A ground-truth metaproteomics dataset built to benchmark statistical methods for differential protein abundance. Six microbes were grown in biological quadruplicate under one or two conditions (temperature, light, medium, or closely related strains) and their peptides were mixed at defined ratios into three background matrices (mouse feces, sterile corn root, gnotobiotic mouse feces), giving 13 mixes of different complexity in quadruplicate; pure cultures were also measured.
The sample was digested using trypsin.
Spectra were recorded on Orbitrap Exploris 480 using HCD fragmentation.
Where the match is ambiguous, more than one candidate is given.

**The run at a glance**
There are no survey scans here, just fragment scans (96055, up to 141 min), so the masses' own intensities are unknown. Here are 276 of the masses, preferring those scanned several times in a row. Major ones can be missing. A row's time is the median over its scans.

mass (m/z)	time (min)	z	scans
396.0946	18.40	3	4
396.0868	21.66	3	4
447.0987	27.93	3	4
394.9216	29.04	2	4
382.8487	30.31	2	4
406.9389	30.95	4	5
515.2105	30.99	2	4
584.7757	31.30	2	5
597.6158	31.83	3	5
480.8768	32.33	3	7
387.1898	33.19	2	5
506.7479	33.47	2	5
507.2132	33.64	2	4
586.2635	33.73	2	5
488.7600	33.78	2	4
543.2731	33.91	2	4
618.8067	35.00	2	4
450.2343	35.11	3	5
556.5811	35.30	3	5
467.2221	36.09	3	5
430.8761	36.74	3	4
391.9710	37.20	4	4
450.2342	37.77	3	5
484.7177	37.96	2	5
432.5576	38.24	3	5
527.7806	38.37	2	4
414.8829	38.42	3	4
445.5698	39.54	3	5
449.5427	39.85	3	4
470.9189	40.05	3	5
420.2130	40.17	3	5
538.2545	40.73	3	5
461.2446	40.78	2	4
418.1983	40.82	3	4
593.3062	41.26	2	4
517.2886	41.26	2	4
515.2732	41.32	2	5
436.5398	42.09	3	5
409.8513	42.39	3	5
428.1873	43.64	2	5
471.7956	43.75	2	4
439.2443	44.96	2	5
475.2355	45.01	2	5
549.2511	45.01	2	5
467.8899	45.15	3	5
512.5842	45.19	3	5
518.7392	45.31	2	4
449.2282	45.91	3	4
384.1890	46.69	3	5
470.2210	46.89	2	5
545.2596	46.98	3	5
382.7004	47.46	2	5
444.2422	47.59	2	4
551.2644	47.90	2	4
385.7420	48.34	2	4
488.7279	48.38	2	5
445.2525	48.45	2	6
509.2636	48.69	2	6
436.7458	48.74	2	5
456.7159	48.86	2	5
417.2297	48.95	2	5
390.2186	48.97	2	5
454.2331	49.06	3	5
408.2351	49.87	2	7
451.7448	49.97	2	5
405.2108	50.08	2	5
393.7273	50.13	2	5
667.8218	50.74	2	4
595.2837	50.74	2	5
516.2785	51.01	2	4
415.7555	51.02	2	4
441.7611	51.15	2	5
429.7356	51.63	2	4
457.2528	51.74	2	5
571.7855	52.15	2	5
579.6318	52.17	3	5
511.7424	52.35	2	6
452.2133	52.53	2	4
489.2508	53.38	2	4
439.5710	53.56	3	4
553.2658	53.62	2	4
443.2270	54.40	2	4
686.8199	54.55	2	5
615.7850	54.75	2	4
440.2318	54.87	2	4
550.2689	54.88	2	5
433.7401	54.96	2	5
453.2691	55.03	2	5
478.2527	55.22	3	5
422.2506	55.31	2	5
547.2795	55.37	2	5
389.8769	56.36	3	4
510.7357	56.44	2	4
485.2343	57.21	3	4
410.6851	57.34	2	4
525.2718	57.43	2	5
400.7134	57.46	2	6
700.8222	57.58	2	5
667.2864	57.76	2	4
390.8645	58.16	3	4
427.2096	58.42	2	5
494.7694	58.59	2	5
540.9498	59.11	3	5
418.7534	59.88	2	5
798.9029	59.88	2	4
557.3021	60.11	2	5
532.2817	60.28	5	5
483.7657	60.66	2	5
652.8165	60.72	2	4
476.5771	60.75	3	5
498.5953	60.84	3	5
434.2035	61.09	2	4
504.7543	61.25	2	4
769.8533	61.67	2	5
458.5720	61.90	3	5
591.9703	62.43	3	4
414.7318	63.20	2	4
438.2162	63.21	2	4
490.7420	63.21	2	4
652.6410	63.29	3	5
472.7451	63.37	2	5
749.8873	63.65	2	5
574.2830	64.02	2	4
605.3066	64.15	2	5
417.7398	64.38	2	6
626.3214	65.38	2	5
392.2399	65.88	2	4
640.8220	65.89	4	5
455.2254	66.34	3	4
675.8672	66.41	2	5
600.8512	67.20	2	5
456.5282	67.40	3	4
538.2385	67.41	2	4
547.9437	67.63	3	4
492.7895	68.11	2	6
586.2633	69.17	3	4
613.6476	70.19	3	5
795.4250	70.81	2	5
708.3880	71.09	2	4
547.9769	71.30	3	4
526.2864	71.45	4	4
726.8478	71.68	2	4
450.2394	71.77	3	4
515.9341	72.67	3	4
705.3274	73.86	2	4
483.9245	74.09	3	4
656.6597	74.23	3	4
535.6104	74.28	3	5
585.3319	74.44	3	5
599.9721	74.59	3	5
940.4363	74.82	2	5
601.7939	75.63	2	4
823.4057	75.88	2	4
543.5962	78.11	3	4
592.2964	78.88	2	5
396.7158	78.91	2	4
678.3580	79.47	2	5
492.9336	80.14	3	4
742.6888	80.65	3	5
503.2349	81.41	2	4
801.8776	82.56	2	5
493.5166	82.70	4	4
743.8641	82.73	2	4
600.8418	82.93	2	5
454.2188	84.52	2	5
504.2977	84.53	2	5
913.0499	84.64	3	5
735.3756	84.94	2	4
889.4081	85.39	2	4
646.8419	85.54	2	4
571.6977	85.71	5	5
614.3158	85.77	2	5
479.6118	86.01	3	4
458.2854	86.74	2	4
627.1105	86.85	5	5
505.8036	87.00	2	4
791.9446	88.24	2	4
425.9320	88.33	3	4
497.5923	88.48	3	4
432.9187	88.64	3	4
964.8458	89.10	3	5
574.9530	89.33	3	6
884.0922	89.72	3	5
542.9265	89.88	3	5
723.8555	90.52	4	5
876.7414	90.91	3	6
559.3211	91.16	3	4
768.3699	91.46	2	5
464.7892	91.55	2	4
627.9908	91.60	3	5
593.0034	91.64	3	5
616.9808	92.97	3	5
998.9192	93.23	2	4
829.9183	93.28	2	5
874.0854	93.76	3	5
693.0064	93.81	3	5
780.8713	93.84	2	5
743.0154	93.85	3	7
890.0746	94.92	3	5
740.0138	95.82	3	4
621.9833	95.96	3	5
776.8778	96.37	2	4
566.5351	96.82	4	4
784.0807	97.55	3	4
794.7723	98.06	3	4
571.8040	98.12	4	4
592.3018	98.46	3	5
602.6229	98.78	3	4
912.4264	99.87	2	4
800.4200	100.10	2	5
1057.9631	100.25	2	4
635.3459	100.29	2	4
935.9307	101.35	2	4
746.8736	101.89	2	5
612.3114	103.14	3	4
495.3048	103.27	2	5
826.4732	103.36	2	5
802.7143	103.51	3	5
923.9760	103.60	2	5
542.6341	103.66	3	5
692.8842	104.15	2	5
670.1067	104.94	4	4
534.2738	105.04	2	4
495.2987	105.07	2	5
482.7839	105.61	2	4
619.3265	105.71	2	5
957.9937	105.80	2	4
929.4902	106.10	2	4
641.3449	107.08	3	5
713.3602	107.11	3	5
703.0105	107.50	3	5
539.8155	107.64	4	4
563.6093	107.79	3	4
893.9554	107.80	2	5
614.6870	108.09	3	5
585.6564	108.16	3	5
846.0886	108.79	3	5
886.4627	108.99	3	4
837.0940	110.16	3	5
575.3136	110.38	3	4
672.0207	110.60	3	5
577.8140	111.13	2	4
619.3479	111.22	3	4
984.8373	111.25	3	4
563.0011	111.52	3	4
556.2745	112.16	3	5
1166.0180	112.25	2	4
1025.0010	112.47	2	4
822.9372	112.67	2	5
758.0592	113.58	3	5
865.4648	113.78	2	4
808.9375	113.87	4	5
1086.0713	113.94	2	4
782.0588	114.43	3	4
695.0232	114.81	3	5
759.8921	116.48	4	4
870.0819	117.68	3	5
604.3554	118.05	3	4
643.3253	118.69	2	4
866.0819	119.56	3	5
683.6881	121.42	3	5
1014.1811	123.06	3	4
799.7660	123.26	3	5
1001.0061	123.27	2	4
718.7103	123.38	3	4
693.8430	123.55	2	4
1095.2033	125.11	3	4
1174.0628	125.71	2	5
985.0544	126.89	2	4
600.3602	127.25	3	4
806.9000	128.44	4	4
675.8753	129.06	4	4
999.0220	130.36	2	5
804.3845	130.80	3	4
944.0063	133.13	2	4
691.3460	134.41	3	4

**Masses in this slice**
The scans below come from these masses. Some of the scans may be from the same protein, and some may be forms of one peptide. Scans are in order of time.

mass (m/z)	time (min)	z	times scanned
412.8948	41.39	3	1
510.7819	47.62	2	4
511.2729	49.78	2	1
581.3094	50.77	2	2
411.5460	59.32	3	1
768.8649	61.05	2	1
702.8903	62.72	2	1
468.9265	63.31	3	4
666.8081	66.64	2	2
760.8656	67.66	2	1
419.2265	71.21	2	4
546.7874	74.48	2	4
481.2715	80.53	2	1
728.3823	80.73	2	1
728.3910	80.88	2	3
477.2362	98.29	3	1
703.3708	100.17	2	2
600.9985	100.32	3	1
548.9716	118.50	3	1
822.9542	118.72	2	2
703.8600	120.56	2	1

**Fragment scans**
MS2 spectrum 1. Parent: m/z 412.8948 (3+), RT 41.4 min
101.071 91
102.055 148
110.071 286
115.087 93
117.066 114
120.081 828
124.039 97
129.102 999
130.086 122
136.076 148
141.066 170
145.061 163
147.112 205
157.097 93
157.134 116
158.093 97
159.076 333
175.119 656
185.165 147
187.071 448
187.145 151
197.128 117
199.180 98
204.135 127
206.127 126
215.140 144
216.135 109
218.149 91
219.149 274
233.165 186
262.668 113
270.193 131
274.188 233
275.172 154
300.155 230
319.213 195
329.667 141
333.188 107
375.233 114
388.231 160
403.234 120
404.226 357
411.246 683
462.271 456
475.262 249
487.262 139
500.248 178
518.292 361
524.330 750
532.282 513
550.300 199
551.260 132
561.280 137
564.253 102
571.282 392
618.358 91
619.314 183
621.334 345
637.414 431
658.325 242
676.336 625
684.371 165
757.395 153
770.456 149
Peak annotations: y1+ +R = 175.119; y2+ +V = 274.188; y3+ +N = 388.231; y4+ +S = 475.262; y5+ +G = 532.282; y6+ +S = 619.314; y7+ +G = 676.336; b2+ +SK = 216.135; b4+ +FV = 462.271; b6+ +VG = 618.358; y1-NH3+ = 158.093; y7-H2O+ = 658.325; y7-H2O++ = 329.667; y8-H2O+ = 757.395; internal-FVVG = 403.234; F immonium = 120.081
Plausible peptides:
  SKFVVGSGSNVR	0.99
Protein: Putative acetyltransferase (Q7WYR6, Rhizobium johnstonii)
Further peaks fit a co-eluting peptide: IVHEAAVSGVAGK, 3+, precursor 413.24. Ions: y1+ = 147.112; y2+ = 204.135; y3+ = 275.172; y6+ = 518.292; b5+ = 550.300; b6+ = 621.334

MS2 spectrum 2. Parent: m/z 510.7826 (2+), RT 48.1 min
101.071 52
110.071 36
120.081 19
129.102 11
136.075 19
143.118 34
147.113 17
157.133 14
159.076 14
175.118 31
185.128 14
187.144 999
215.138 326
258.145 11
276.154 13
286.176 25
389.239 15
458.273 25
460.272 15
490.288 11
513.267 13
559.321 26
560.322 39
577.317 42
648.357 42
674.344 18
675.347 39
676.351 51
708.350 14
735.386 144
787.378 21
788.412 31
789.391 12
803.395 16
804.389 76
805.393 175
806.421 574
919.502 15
Peak annotations: y1+ +K = 147.113; y2+ +E = 276.154; y3+ +L = 389.239; y4+ +T = 490.288; y5+ +S = 577.317; y6+ +A = 648.357; y7+ +S = 735.386; y8+ +A = 806.421; y9+ +L = 919.502; b2+ +TL = 215.138; b3+ +A = 286.176; y1-H2O+ = 129.102; y2-H2O+ = 258.145; y8-H2O+ = 788.412; y8-NH3+ = 789.391; b6-H2O+ = 513.267; a2+ = 187.144; internal-LA-CO = 157.133; internal-AS = 159.076; internal-LA = 185.128
Plausible peptides:
  TLASASTLEK	0.99
Protein: Large ribosomal subunit protein uL18 (rplR, Q1MIC5, Rhizobium johnstonii)

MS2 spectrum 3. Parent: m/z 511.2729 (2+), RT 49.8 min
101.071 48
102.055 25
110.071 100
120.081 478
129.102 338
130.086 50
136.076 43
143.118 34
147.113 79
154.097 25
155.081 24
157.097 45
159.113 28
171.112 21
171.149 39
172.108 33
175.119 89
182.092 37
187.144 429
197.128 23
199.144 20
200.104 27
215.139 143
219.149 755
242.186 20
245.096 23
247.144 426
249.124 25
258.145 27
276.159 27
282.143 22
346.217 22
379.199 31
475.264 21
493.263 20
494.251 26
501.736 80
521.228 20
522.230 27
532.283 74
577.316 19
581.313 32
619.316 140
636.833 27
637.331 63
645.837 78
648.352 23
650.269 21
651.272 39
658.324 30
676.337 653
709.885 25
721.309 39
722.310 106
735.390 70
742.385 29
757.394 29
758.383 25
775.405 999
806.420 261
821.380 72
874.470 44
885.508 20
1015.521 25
Against scan 1, this peptide measures about 215.13 Da lighter. The peaks in common include scan 1's y1+, y4+, y5+, y6+ and y7+. Shifted by that mass: that scan's b4+ to 247.144 (b2+ here).
Peak annotations: y1+ +R = 175.119; y4+ +SNV = 475.264; y5+ +G = 532.283; y6+ +S = 619.316; y7+ +G = 676.337; y8+ +V = 775.405; y9+ +V = 874.470; b2+ +FV = 247.144; y7-H2O+ = 658.324; y8-H2O+ = 757.394; y8-NH3+ = 758.383; y8-H2O++ = 379.199; a2+ = 219.149; internal-VG-CO = 129.102; internal-VG = 157.097; internal-VV-CO = 171.149; internal-VV = 199.144; F immonium = 120.081
Plausible peptides:
  FVVGSGSNVR	0.99
Protein: Putative acetyltransferase (Q7WYR6, Rhizobium johnstonii)

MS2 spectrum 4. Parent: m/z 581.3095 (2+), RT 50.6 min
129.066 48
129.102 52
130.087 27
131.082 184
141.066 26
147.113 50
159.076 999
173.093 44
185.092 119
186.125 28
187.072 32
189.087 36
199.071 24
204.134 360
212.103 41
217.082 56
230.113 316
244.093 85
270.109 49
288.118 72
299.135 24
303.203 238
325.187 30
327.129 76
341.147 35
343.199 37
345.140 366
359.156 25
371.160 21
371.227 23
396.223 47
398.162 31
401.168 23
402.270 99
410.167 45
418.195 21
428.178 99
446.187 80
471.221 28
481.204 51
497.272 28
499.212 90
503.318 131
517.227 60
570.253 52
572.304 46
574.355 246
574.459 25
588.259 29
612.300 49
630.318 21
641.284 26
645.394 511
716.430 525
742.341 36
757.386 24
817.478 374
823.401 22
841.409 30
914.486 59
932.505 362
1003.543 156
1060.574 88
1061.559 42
Peak annotations: y1+ +K = 147.113; y2+ +G = 204.134; y3+ +V = 303.203; y4+ +V = 402.270; y5+ +T = 503.318; y6+ +A = 574.355; y7+ +A = 645.394; y8+ +A = 716.430; y9+ +T = 817.478; y10+ +D = 932.505; y11+ +A = 1003.543; b2+ +TG = 159.076; b3+ +A = 230.113; b4+ +D = 345.140; b5+ +T = 446.187; b6+ +A = 517.227; b7+ +A = 588.259; y1-H2O+ = 129.102; y1-NH3+ = 130.087; y2-H2O+ = 186.125; y10-H2O+ = 914.486; b2-H2O+ = 141.066; b3-H2O+ = 212.103; b4-H2O+ = 327.129; b5-H2O+ = 428.178; b6-H2O+ = 499.212; b7-H2O+ = 570.253; b8-H2O+ = 641.284; b9-H2O+ = 742.341; b10-H2O+ = 841.409; a2+ = 131.082; a5+ = 418.195; precursor-H2O++ = 572.304; internal-GA = 129.066; internal-TA = 173.093; internal-AD = 187.072; internal-DT-CO = 189.087; internal-DT-H2O = 199.071; internal-DT = 217.082; internal-GAD = 244.093; internal-ADT-H2O = 270.109; internal-ADT = 288.118; internal-AATV = 343.199; internal-ADTA = 359.156; internal-ATVV = 371.227
Plausible peptides:
  TGADTAAATVVGK	0.99
Protein: Large ribosomal subunit protein uL18 (rplR, Q1MIC5, Rhizobium johnstonii)

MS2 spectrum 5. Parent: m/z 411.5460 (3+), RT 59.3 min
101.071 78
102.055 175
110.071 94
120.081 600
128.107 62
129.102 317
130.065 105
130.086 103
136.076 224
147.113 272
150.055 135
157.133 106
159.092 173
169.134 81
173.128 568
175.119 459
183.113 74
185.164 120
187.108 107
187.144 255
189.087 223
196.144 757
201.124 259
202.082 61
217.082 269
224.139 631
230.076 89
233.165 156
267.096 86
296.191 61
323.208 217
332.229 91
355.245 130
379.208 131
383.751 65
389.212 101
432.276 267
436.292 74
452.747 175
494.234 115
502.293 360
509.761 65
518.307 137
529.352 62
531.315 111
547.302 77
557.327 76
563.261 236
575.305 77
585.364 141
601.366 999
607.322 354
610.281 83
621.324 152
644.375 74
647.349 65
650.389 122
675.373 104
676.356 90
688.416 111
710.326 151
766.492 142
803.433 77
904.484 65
Peak annotations: y1+ +K = 147.113; y3+ +GK = 332.229; y6+ +WGL = 688.416; y7+ +D = 803.433; y8+ +T = 904.484; y8++ = 452.747; b2+ +ND = 230.076; y1-H2O+ = 129.102; y1-NH3+ = 130.086; a2+ = 202.082; W immonium = 159.092
Plausible peptides:
  NDVTDWGLGKK	0.90
Protein: Putative acetyltransferase (Q7WYR6, Rhizobium johnstonii)

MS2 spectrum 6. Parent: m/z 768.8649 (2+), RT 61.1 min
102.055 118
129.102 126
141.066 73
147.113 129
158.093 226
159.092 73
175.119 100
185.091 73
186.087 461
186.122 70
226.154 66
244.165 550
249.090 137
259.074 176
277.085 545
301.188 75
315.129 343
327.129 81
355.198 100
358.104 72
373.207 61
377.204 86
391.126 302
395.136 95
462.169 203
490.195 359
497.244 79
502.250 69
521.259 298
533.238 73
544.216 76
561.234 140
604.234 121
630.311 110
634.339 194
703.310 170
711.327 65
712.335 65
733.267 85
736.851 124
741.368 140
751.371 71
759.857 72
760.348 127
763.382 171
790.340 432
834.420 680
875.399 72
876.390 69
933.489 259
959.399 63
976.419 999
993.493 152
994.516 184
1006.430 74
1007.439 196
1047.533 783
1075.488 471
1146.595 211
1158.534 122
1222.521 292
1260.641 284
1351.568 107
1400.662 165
Peak annotations: y1+ +K = 147.113; y3+ +TE = 377.204; y5+ +GS = 521.259; y6+ +I = 634.339; y7+ +E = 763.382; y8+ +A = 834.420; y9+ +V = 933.489; y10+ +N = 1047.533; y11+ +V = 1146.595; y12+ +N = 1260.641; b2+ +M(ox)E = 277.085; b3+ +N = 391.126; b4+ +V = 490.195; b5+ +N = 604.234; b6+ +V = 703.310; y1-H2O+ = 129.102; b2-H2O+ = 259.074; b3-CH4SO+ = 327.129; a2+ = 249.090; precursor-H2O++ = 759.857; precursor-NH3++ = 760.348; E immonium = 102.055
Plausible peptides:
  M(ox)ENVNVAEIGSTEK	0.99
Protein: Transmembrane protein (RL4024, Q1MC18, Rhizobium johnstonii)
Further peaks fit a co-eluting peptide: NAEM(ox)VWC(cam)QEEPK, 2+, precursor 768.83. Ions: b2+ = 186.087; y2+ = 244.165; b3+ = 315.129; y3+ = 373.207; y4+ = 502.250; b5+ = 561.234; y5+ = 630.311; y6+ = 790.340; y7+ = 976.419; y8+ = 1075.488; y9+ = 1222.521; y10+ = 1351.568

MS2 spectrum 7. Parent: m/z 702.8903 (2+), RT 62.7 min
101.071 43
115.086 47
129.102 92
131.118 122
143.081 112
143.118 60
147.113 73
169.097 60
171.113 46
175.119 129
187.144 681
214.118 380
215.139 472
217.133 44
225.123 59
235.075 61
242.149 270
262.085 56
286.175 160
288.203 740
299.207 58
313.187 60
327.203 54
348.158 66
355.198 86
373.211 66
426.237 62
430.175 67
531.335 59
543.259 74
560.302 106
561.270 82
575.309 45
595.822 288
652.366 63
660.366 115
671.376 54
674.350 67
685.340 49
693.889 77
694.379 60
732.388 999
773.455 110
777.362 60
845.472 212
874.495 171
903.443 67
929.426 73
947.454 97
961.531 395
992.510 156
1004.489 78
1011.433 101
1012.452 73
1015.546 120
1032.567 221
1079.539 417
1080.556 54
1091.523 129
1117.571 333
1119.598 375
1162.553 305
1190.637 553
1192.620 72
Against scan 2, the neutral mass is about 384.22 Da heavier. Recurring here: scan 2's b2+ and b3+. Moved by the same mass: that scan's y2+ to 660.366 (y5+ here), y3+ to 773.455 (y6+ here), y4+ to 874.495 (y7+ here), y5+ to 961.531 (y8+ here), y6+ to 1032.567 (y9+ here).
Peak annotations: y1+ +R = 175.119; y2+ +L = 288.203; y5+ +EKD = 660.366; y6+ +L = 773.455; y7+ +T = 874.495; y8+ +S = 961.531; y9+ +A = 1032.567; y10+ +S = 1119.598; y10++ = 560.302; y11+ +A = 1190.637; y11++ = 595.822; y12++ +L = 652.366; b2+ +TL = 215.139; b3+ +A = 286.175; b4+ +S = 373.211; b11+ = 1117.571; y9-NH3+ = 1015.546; b4-H2O+ = 355.198; b5-H2O+ = 426.237; a2+ = 187.144; precursor-H2O++ = 693.889; precursor-NH3++ = 694.379
Plausible peptides:
  TLASASTLEKDLR	0.99
Protein: Large ribosomal subunit protein uL18 (rplR, Q1MIC5, Rhizobium johnstonii)
Further peaks fit a co-eluting peptide: AAALSM(ox)IPTSTGAAK, 2+, precursor 703.37. Ions: b2+ = 143.081; y1+ = 147.113; b3+ = 214.118; b4+ = 327.203; b6+ = 561.270; b7+ = 674.350; y8+ = 732.388; y9+ = 845.472; y10+ = 992.510; y11+ = 1079.539; y12+ = 1192.620

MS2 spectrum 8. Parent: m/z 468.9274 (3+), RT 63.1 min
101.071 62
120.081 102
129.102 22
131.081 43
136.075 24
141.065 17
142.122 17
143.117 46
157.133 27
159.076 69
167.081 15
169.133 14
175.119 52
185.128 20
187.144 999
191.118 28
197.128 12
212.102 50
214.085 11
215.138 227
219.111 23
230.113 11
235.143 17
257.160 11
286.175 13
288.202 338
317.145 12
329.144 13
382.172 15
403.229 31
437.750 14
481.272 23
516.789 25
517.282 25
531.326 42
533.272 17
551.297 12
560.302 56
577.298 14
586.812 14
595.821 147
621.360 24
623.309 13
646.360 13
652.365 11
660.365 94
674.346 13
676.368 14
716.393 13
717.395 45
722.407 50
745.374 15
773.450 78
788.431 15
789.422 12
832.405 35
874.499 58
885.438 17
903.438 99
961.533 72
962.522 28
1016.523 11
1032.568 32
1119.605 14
Same neutral mass as scan 7, in a different charge state and at about the same time. Shared peaks include that scan's y6+, y7+, y8+, y9+, y10+, y10++, y11++ and y12++.
Peak annotations: y1+ +R = 175.119; y2+ +L = 288.202; y3+ +D = 403.229; y4+ +K = 531.326; y5+ +E = 660.365; y6+ +L = 773.450; y7+ +T = 874.499; y7++ = 437.750; y8+ +S = 961.533; y8++ = 481.272; y9+ +A = 1032.568; y9++ = 516.789; y10+ +S = 1119.605; y10++ = 560.302; y11++ +A = 595.821; y12++ +L = 652.365; b2+ +TL = 215.138; b3+ +A = 286.175; y4-H2O++ = 257.160; y10-H2O++ = 551.297; y11-H2O++ = 586.812; b2-H2O+ = 197.128; a2+ = 187.144; internal-AS-CO = 131.081; internal-AS-H2O = 141.065; internal-LA-CO = 157.133; internal-AS = 159.076; internal-LA = 185.128; internal-ASA-H2O = 212.102; internal-ASA = 230.113; internal-ASAS = 317.145
Plausible peptides:
  TLASASTLEKDLR	0.99
Protein: Large ribosomal subunit protein uL18 (rplR, Q1MIC5, Rhizobium johnstonii)

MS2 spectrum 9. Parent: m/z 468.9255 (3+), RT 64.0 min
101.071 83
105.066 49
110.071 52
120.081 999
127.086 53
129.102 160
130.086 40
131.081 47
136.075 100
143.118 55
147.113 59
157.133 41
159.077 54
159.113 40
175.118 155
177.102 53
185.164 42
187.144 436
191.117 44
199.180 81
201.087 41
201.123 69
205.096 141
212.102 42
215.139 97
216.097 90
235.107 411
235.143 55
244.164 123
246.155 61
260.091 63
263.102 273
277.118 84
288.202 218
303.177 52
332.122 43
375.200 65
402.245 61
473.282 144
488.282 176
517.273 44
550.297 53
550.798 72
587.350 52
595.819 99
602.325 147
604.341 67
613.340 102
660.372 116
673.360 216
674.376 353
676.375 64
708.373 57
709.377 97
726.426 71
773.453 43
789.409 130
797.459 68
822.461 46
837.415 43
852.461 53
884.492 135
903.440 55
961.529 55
The same precursor as scan 8. Shared peaks include scan 8's b2+, y1+, y2+, y5+, y6+, y8+ and y11++.
Peak annotations: y1+ +R = 175.118; y2+ +L = 288.202; y5+ +EKD = 660.372; y6+ +L = 773.453; y8+ +ST = 961.529; y11++ +ASA = 595.819; b2+ +TL = 215.139; a2+ = 187.144
Plausible peptides:
  TLASASTLEKDLR	0.99
Protein: Large ribosomal subunit protein uL18 (rplR, Q1MIC5, Rhizobium johnstonii)
Further peaks fit a co-eluting peptide: DFAEAVAGR, 2+, precursor 468.23. Ions: b2+ = 263.102; y3+ = 303.177; y4+ = 402.245; y5+ = 473.282; y6+ = 602.325; y7+ = 673.360

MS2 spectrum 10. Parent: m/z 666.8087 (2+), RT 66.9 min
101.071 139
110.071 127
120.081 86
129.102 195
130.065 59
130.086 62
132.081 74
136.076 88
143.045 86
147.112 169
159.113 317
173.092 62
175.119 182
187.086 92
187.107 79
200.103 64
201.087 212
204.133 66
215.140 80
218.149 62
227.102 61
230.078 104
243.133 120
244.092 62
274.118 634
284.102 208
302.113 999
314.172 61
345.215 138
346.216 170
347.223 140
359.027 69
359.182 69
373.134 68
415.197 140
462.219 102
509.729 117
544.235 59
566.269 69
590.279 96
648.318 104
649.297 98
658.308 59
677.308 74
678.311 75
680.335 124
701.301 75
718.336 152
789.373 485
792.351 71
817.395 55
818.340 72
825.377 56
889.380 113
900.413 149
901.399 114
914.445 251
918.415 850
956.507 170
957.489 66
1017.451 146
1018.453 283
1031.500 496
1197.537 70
Peak annotations: y1+ +K = 147.112; y2+ +A = 218.149; y4+ +DE = 462.219; y5+ +Q = 590.279; y6+ +Q = 718.336; y7+ +A = 789.373; y8+ +E = 918.415; y9+ +I = 1031.500; b2+ +DW = 302.113; b3+ +I = 415.197; b4+ +E = 544.235; y1-H2O+ = 129.102; y1-NH3+ = 130.086; b2-H2O+ = 284.102; a2+ = 274.118; internal-EA-CO = 173.092; internal-AQ = 200.103; internal-EA = 201.087; internal-IE-CO = 215.140; internal-IE = 243.133; internal-QD = 244.092; internal-IEA = 314.172; internal-QDE = 373.134; Q immonium = 101.071
Plausible peptides:
  DWIEAQQDEAK	0.99
Protein: Transmembrane protein (RL4024, Q1MC18, Rhizobium johnstonii)

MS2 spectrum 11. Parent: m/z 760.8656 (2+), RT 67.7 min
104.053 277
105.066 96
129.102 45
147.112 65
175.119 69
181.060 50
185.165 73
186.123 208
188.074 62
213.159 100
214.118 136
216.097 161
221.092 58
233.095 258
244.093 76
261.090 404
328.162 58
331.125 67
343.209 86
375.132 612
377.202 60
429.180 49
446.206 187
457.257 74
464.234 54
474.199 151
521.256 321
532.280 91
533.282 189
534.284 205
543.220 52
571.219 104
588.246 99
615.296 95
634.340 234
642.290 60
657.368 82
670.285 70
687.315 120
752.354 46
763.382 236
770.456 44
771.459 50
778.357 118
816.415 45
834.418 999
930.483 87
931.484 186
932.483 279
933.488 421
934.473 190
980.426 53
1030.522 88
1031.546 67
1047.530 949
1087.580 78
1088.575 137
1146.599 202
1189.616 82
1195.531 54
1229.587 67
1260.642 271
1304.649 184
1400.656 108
Relative to scan 6, this peptide measures about 16.00 Da lighter. The peaks in common include scan 6's y5+, y6+, y7+, y8+, y9+, y10+, y11+ and y12+. Moved by the same mass: scan 6's b2+ to 261.090, b3+ to 375.132, b4+ to 474.199, b5+ to 588.246, b6+ to 687.315.
Peak annotations: y1+ +K = 147.112; y3+ +TE = 377.202; y4+ +S = 464.234; y5+ +G = 521.256; y6+ +I = 634.340; y7+ +E = 763.382; y8+ +A = 834.418; y9+ +V = 933.488; y10+ +N = 1047.530; y11+ +V = 1146.599; y12+ +N = 1260.642; b2+ +ME = 261.090; b3+ +N = 375.132; b4+ +V = 474.199; b5+ +N = 588.246; b6+ +V = 687.315; y1-H2O+ = 129.102; y8-H2O+ = 816.415; b5-NH3+ = 571.219; b6-NH3+ = 670.285; a2+ = 233.095; a4+ = 446.206; precursor-NH3++ = 752.354; internal-NV-CO = 186.123; internal-NV = 214.118; internal-EN = 244.093; internal-NVN = 328.162; M immonium = 104.053
Plausible peptides:
  MENVNVAEIGSTEK	0.99
Protein: Transmembrane protein (RL4024, Q1MC18, Rhizobium johnstonii)
Further peaks fit a co-eluting peptide: SQDTGVC(cam)LTVNPAR, 2+, precursor 759.37. Ions: y1+ = 175.119; b2+ = 216.097; b3+ = 331.125; y3+ = 343.209; y6+ = 657.368; y7+ = 770.456; y8+ = 930.483

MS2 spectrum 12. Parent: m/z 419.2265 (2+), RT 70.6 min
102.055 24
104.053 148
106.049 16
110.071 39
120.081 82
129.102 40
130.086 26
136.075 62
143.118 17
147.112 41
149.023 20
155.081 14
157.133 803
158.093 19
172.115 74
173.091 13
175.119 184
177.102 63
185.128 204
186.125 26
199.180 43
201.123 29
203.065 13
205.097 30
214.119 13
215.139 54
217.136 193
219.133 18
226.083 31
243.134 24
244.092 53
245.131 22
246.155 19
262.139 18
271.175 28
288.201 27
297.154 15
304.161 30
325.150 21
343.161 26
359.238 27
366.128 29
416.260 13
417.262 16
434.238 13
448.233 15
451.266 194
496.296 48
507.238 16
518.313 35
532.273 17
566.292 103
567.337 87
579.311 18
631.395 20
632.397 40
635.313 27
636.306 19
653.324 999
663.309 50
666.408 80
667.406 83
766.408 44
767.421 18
Peak annotations: y1+ +R = 175.119; y2+ +L = 288.201; y3+ +Y = 451.266; y4+ +D = 566.292; y5+ +S = 653.324; y6+ +L = 766.408; b2+ +AL = 185.128; y1-NH3+ = 158.093; y2-NH3+ = 271.175; y3-NH3+ = 434.238; y5-H2O+ = 635.313; a2+ = 157.133; internal-LS = 201.123; internal-SD = 203.065; internal-SDY = 366.128; Y immonium = 136.075
Plausible peptides:
  ALSDYLR	0.95
Protein: Transmembrane protein (RL4024, Q1MC18, Rhizobium johnstonii)
Further peaks fit a co-eluting peptide: MIENVVAHLAR, 3+, precursor 418.23. Ions: b2+ = 245.131; y2+ = 246.155; y3+ = 359.238; y4+ = 496.296; y5+ = 567.337; y6+ = 666.408

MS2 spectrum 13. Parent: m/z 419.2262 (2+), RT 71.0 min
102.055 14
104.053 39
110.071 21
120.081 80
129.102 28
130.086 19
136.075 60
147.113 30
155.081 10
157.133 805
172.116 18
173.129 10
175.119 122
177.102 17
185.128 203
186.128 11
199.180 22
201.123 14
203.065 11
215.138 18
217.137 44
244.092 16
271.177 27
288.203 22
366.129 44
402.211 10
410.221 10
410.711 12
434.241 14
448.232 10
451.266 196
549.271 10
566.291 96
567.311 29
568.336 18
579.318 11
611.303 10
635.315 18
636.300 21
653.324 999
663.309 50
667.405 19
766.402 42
Same precursor as scan 12 and at about the same time. The peaks in common include scan 12's b2+, y1+, y2+, y3+, y4+, y5+ and y6+.
Peak annotations: y1+ +R = 175.119; y2+ +L = 288.203; y3+ +Y = 451.266; y4+ +D = 566.291; y5+ +S = 653.324; y6+ +L = 766.402; b2+ +AL = 185.128; y2-NH3+ = 271.177; y3-NH3+ = 434.241; y4-NH3+ = 549.271; y5-H2O+ = 635.315; y5-NH3+ = 636.300; a2+ = 157.133; precursor-H2O++ = 410.221; precursor-NH3++ = 410.711; internal-LS-CO = 173.129; internal-LS = 201.123; internal-SD = 203.065; internal-SDY = 366.129; Y immonium = 136.075
Plausible peptides:
  ALSDYLR	0.95
Protein: Transmembrane protein (RL4024, Q1MC18, Rhizobium johnstonii)

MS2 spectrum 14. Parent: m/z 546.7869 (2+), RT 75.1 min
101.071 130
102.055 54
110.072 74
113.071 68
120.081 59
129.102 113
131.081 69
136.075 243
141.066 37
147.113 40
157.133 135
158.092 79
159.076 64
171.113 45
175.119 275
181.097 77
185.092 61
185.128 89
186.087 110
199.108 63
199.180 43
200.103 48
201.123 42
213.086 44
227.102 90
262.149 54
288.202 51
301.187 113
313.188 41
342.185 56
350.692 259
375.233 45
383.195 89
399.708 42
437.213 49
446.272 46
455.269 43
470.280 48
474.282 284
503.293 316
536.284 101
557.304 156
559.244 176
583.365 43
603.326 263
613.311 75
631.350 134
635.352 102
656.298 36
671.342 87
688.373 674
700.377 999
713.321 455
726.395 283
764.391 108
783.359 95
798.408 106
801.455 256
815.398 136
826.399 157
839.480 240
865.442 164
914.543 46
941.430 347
Peak annotations: y1+ +R = 175.119; y3+ +FD = 437.213; y4+ +V = 536.284; y5+ +V = 635.352; y6+ +E = 764.391; y7+ +T = 865.442; y1-NH3+ = 158.092; a2+ = 101.071; E immonium = 102.055; F immonium = 120.081
Plausible peptides:
  AGVTEVVFDR	0.90
Protein: Large ribosomal subunit protein uL18 (rplR, Q1MIC5, Rhizobium johnstonii)
Further peaks fit a co-eluting peptide: GTERDPGLDPEWIR, 3+, precursor 547.60. Ions: b2+ = 159.076; y2+ = 288.202; y3+ = 474.282; b5+ = 559.244; y4+ = 603.326; b6+ = 656.298; y5+ = 700.377; b7+ = 713.321; b9+ = 941.430

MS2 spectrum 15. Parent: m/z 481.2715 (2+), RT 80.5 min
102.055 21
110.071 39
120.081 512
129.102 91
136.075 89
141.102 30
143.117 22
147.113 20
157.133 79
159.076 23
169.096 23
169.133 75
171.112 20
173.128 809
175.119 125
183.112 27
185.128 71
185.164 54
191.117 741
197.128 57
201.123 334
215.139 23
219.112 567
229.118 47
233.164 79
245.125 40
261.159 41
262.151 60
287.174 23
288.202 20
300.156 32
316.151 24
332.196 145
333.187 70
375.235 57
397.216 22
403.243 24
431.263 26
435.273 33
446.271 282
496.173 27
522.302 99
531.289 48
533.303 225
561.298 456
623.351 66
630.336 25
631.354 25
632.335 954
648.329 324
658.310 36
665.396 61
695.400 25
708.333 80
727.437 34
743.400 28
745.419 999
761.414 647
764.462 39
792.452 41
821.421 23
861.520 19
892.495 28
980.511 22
Peak annotations: y1+ +R = 175.119; y2+ +S = 262.151; y3+ +A = 333.187; y4+ +I = 446.271; y5+ +S = 533.303; y6+ +D = 648.329; y7+ +L = 761.414; b2+ +SI = 201.123; y2-NH3+ = 245.125; y6-NH3++ = 316.151; y7-H2O+ = 743.400; b2-H2O+ = 183.112; a2+ = 173.128
Plausible peptides:
  SILDSIASR	0.99
Protein: Transmembrane protein (RL4024, Q1MC18, Rhizobium johnstonii)
Further peaks fit a co-eluting peptide: AFLADALSR, 2+, precursor 482.27. Ions: b2+ = 219.112; b3+ = 332.196; y3+ = 375.235; y5+ = 561.298; y6+ = 632.335; y7+ = 745.419

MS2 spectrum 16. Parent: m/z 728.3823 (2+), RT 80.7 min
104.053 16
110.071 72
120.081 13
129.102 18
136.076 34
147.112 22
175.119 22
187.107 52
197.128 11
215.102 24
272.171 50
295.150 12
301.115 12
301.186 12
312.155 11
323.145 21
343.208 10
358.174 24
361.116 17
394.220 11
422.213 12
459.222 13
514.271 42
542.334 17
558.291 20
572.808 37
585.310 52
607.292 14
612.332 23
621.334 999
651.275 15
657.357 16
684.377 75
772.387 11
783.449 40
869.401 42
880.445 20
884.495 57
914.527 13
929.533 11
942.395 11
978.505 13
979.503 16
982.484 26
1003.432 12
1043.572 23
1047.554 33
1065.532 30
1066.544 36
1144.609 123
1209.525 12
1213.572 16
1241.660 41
Peak annotations: y1+ +R = 175.119; y3+ +PA = 343.208; y5+ +GN = 514.271; y6+ +A = 585.310; y7+ +V = 684.377; y8+ +V = 783.449; y9+ +T = 884.495; y10+ +Y = 1047.554; y11+ +P = 1144.609; y11++ = 572.808; y12+ +P = 1241.660; y12++ = 621.334; b2+ +DV = 215.102; b3+ +P = 312.155; b7+ = 772.387; y12-H2O++ = 612.332; a2+ = 187.107; internal-VP = 197.128; internal-PPY = 358.174; internal-PPYT = 459.222; internal-PPYTV = 558.291; internal-PPYTVV = 657.357; Y immonium = 136.076
Plausible peptides:
  DVPPYTVVAGNPAR	0.99
Protein: Putative acetyltransferase (Q7WYR6, Rhizobium johnstonii)
Further peaks fit a co-eluting peptide: GGAHVSIDALGHPVTC(cam)FNSIK, 3+, precursor 727.37. Ions: y1+ = 147.112; b4+ = 323.145; b5+ = 422.213; b11+ = 978.505; y9+ = 1065.532

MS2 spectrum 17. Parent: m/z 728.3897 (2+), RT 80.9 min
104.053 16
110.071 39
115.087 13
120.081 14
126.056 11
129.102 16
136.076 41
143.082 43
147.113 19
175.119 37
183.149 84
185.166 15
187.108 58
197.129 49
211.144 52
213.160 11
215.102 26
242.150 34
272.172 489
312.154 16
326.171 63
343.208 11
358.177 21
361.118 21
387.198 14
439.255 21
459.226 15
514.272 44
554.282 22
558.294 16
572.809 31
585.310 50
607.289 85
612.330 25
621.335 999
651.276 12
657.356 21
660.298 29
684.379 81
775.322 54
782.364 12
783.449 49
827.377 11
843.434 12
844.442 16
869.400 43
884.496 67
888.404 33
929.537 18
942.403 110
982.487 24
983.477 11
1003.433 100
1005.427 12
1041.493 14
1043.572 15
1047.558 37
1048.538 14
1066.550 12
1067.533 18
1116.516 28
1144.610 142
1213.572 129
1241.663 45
The same precursor as scan 16 and at about the same time. Recurring here: scan 16's y7+, y8+, y9+, y10+, y11+, y11++, y12+ and y12++.
Peak annotations: y1+ +R = 175.119; y3+ +PA = 343.208; y5+ +GN = 514.272; y6+ +A = 585.310; y7+ +V = 684.379; y8+ +V = 783.449; y9+ +T = 884.496; y10+ +Y = 1047.558; y11+ +P = 1144.610; y11++ = 572.809; y12+ +P = 1241.663; y12++ = 621.335; b2+ +DV = 215.102; b3+ +P = 312.154; y12-H2O++ = 612.330; a2+ = 187.108; internal-VP = 197.129; internal-PPY = 358.177; internal-PPYT = 459.226; internal-PPYTV = 558.294; internal-PPYTVV = 657.356; Y immonium = 136.076
Plausible peptides:
  DVPPYTVVAGNPAR	0.90
Protein: Putative acetyltransferase (Q7WYR6, Rhizobium johnstonii)

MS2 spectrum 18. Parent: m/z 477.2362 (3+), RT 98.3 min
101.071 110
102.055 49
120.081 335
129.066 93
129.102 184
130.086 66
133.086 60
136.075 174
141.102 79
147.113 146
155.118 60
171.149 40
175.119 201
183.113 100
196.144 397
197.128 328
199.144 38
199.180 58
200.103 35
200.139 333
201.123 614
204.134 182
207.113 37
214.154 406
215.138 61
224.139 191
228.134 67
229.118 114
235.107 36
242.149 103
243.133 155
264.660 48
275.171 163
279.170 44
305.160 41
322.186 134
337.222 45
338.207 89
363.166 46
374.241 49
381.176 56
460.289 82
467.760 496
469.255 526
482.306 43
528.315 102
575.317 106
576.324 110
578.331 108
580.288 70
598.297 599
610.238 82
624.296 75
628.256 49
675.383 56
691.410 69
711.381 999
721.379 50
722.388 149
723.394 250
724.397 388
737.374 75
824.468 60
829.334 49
Peak annotations: y1+ +K = 147.113; y2+ +G = 204.134; y3+ +A = 275.171; y4+ +V = 374.241; y6+ +D(al)D = 628.256; b2+ +NI = 228.134; y1-H2O+ = 129.102; y1-NH3+ = 130.086; y6-H2O+ = 610.238; a2+ = 200.139; Q immonium = 101.071; Y immonium = 136.075
Plausible peptides:
  NIYAQVIDDVAGK plus an aluminium ion in place of three protons (+23.958 Da), site not determined	0.40
Protein: Large ribosomal subunit protein uL18 (rplR, Q1MIC5, Rhizobium johnstonii), if the peptide is right

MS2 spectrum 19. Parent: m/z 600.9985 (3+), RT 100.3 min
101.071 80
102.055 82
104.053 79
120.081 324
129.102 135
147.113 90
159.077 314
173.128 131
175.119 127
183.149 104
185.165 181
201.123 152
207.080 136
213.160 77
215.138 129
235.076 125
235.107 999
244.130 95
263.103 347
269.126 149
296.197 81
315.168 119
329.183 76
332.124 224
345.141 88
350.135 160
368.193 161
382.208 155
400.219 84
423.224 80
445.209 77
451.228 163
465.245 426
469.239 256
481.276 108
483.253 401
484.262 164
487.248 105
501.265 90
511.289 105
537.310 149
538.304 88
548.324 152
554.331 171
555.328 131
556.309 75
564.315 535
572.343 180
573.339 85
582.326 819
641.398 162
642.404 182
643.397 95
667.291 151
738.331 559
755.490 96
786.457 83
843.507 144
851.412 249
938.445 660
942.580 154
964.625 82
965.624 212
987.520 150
Peak annotations: y1+ +R = 175.119; y7+ = 843.507; y8+ +V = 942.580; b2+ +TG = 159.077; b4+ +AD = 345.141; E immonium = 102.055
Plausible peptides:
  TGADTAAATVVGK(cam)LLAER	0.35
Protein: Large ribosomal subunit protein uL18 (rplR, Q1MIC5, Rhizobium johnstonii), if the peptide is right

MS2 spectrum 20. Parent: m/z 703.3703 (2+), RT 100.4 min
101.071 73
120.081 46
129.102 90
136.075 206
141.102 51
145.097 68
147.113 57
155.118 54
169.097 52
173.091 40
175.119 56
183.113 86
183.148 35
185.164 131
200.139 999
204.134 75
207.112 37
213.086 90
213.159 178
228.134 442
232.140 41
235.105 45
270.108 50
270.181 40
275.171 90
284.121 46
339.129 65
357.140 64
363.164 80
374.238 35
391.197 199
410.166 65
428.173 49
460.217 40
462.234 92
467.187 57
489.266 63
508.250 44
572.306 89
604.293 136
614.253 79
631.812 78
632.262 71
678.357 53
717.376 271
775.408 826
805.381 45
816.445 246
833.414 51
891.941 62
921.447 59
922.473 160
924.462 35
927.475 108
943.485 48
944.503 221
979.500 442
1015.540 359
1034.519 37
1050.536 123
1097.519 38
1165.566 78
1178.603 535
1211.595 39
Peak annotations: y1+ +K = 147.113; y2+ +G = 204.134; y3+ +A = 275.171; y4+ +V = 374.238; y5+ +D = 489.266; y6+ +D = 604.293; y7+ +I = 717.376; y8+ +V = 816.445; y9+ +Q = 944.503; y10+ +A = 1015.540; y11+ +Y = 1178.603; b2+ +NI = 228.134; b3+ +Y = 391.197; b4+ +A = 462.234; y1-H2O+ = 129.102; y9-NH3+ = 927.475; a2+ = 200.139; internal-VI-CO = 185.164; internal-YA-CO = 207.112; internal-VI = 213.159; internal-YA = 235.105; internal-YAQ = 363.164; Q immonium = 101.071; Y immonium = 136.075
Plausible peptides:
  NIYAQVIDDVAGK	0.99
Protein: Large ribosomal subunit protein uL18 (rplR, Q1MIC5, Rhizobium johnstonii)
Further peaks fit a co-eluting peptide: SGPDAGFPGLFEGR, 2+, precursor 703.84. Ions: y1+ = 175.119; y2+ = 232.140; b4+ = 357.140; y4+ = 508.250; b7+ = 632.262; y6+ = 678.357; y7+ = 775.408; y8+ = 922.473; y9+ = 979.500; y10+ = 1050.536; y11+ = 1165.566

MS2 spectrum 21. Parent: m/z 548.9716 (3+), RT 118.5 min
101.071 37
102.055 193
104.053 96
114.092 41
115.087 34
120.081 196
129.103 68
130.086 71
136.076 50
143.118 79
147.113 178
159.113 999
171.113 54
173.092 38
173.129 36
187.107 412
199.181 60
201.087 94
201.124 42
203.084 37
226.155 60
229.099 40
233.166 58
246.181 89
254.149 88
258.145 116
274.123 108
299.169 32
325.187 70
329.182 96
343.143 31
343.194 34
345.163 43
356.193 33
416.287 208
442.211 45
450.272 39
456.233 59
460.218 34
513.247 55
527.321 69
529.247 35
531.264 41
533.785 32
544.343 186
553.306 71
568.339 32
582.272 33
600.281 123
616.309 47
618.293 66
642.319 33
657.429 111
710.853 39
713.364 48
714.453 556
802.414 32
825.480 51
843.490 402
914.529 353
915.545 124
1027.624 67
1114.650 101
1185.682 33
Peak annotations: y1+ +K = 147.113; y2+ +V = 246.181; y4+ +GL = 416.287; y5+ +Q = 544.343; y6+ +I = 657.429; y7+ +G = 714.453; y8+ +E = 843.490; y9+ +A = 914.529; y10+ +L = 1027.624; y11+ +S = 1114.650; y12+ +A = 1185.682; b2+ +SV = 187.107; b3+ +A = 258.145; b4+ +A = 329.182; b5+ +M = 460.218; b6+ +A = 531.264; b7+ +S = 618.293; b9+ +LA = 802.414; y1-H2O+ = 129.103; y1-NH3+ = 130.086; y5-NH3+ = 527.321; y8-H2O+ = 825.480; b5-H2O+ = 442.211; b6-H2O+ = 513.247; b7-H2O+ = 600.281; b8-H2O+ = 713.364; a2+ = 159.113; internal-VA-CO = 143.118; internal-VA = 171.113; internal-AE-CO = 173.092; internal-SL-CO = 173.129; internal-AE = 201.087; internal-SL = 201.124; internal-AM = 203.084; internal-AAM = 274.123; internal-GIQ = 299.169; internal-GIQG = 356.193; Q immonium = 101.071; E immonium = 102.055; M immonium = 104.053
Plausible peptides:
  SVAAMASLAEGIQGLVK	0.99
Protein: Transmembrane protein (RL4024, Q1MC18, Rhizobium johnstonii)

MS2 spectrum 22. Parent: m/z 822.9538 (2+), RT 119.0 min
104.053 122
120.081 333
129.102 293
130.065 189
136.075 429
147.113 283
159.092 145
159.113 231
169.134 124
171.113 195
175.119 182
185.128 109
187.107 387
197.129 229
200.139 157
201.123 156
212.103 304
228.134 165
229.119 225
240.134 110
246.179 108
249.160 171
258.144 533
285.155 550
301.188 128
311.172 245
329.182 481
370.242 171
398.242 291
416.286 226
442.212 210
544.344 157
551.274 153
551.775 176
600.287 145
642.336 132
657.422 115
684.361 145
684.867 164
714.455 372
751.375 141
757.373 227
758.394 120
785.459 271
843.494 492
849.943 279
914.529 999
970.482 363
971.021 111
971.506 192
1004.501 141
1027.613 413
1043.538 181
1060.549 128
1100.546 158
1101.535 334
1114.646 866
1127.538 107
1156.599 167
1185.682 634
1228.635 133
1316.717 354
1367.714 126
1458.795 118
The same neutral mass as scan 21, at another charge and at about the same time. Shared peaks include that scan's y5+, y6+, y7+, y8+, y9+, y10+, y11+ and y12+.
Peak annotations: y1+ +K = 147.113; y2+ +V = 246.179; y4+ +GL = 416.286; y5+ +Q = 544.344; y6+ +I = 657.422; y7+ +G = 714.455; y8+ +E = 843.494; y9+ +A = 914.529; y10+ +L = 1027.613; y11+ +S = 1114.646; y12+ +A = 1185.682; y13+ +M = 1316.717; y15+ +AA = 1458.795; b2+ +SV = 187.107; b3+ +A = 258.144; b4+ +A = 329.182; y1-H2O+ = 129.102; b3-H2O+ = 240.134; b4-H2O+ = 311.172; b5-H2O+ = 442.212; a2+ = 159.113; a4+ = 301.188; internal-VA = 171.113; internal-LA = 185.128; internal-SL = 201.123; internal-QGLV = 398.242; M immonium = 104.053
Plausible peptides:
  SVAAMASLAEGIQGLVK	0.99
Protein: Transmembrane protein (RL4024, Q1MC18, Rhizobium johnstonii)

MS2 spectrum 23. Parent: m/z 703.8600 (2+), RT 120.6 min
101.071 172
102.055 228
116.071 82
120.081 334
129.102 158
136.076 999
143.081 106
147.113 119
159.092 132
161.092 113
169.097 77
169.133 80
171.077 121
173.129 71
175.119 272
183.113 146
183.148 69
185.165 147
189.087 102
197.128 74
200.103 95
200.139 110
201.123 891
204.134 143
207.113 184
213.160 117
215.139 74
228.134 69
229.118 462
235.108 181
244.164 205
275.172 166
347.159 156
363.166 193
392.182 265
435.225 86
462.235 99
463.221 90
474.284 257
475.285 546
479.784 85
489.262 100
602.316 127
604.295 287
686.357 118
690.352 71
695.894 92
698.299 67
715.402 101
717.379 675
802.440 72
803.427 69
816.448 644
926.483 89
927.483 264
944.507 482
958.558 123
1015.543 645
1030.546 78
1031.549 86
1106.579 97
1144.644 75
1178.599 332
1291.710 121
Against scan 20, the neutral mass is about 0.98 Da heavier. Recurring here: that scan's y3+, y5+, y6+, y7+, y8+, y9+, y10+ and y11+. Moved by the same mass: scan 20's b2+ to 229.118, b3+ to 392.182, b4+ to 463.221.
Peak annotations: y1+ +K = 147.113; y2+ +G = 204.134; y3+ +A = 275.172; y5+ +DV = 489.262; y6+ +D = 604.295; y7+ +I = 717.379; y8+ +V = 816.448; y9+ +Q = 944.507; y10+ +A = 1015.543; y11+ +Y = 1178.599; b2+ +N(deam)I = 229.118; b3+ +Y = 392.182; b4+ +A = 463.221; b6+ +QV = 690.352; b7+ +I = 803.427; y1-H2O+ = 129.102; y9-NH3+ = 927.483; a2+ = 201.123; a4+ = 435.225; internal-VI-CO = 185.165; internal-AQ = 200.103; internal-QV-CO = 200.139; internal-YA-CO = 207.113; internal-VI = 213.160; internal-QV = 228.134; internal-YA = 235.108; internal-YAQ = 363.166; internal-YAQV = 462.235; Q immonium = 101.071; Y immonium = 136.076
Plausible peptides:
  N(deam)IYAQVIDDVAGK	0.98
Protein: Large ribosomal subunit protein uL18 (rplR, Q1MIC5, Rhizobium johnstonii)

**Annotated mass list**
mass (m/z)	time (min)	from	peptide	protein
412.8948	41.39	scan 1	SKFVVGSGSNVR	Putative acetyltransferase (Q7WYR6)
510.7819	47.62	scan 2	TLASASTLEK	rplR
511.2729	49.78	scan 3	FVVGSGSNVR	Putative acetyltransferase (Q7WYR6)
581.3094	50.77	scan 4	TGADTAAATVVGK	rplR
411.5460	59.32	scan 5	NDVTDWGLGKK	Putative acetyltransferase (Q7WYR6)
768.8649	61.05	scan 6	M(ox)ENVNVAEIGSTEK	Transmembrane protein (Q1MC18)
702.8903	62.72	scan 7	TLASASTLEKDLR	rplR
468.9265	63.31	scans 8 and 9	TLASASTLEKDLR	rplR
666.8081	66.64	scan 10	DWIEAQQDEAK	Transmembrane protein (Q1MC18)
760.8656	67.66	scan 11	MENVNVAEIGSTEK	Transmembrane protein (Q1MC18)
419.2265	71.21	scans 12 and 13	ALSDYLR	Transmembrane protein (Q1MC18)
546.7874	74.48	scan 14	AGVTEVVFDR	rplR
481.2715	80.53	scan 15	SILDSIASR	Transmembrane protein (Q1MC18)
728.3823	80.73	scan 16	DVPPYTVVAGNPAR	Putative acetyltransferase (Q7WYR6)
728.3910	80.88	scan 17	DVPPYTVVAGNPAR	Putative acetyltransferase (Q7WYR6)
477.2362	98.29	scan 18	NIYAQVIDDVAGK + an aluminium ion in place of three protons (+23.958 Da) (site open) (only a guess)	rplR, if the peptide is right
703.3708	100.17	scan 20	NIYAQVIDDVAGK	rplR
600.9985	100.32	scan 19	TGADTAAATVVGK(cam)LLAER (only a guess)	rplR, if the peptide is right
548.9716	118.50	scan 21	SVAAMASLAEGIQGLVK	Transmembrane protein (Q1MC18)
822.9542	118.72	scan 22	SVAAMASLAEGIQGLVK	Transmembrane protein (Q1MC18)
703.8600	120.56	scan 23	N(deam)IYAQVIDDVAGK	rplR

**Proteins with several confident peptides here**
- Scans 1, 3, 5, 16 and 17: 4 peptides of Putative acetyltransferase (Q7WYR6, Rhizobium johnstonii). These scans cover residues 21-32, 113-123 and 168-181 of its 197 residues.
- Scans 2, 4, 7, 8, 9, 14, 20 and 23: 5 peptides of Large ribosomal subunit protein uL18 (rplR, Q1MIC5, Rhizobium johnstonii). These scans cover residues 37-62, 67-79 and 88-97 of its 120 residues. Scans 18 and 19 may belong here too.
- Scans 6, 10, 11, 12, 13, 15, 21 and 22: 5 peptides of Transmembrane protein (RL4024, Q1MC18, Rhizobium johnstonii). These scans cover residues 1-14, 132-140, 273-279, 292-308 and 319-329 of its 368 residues.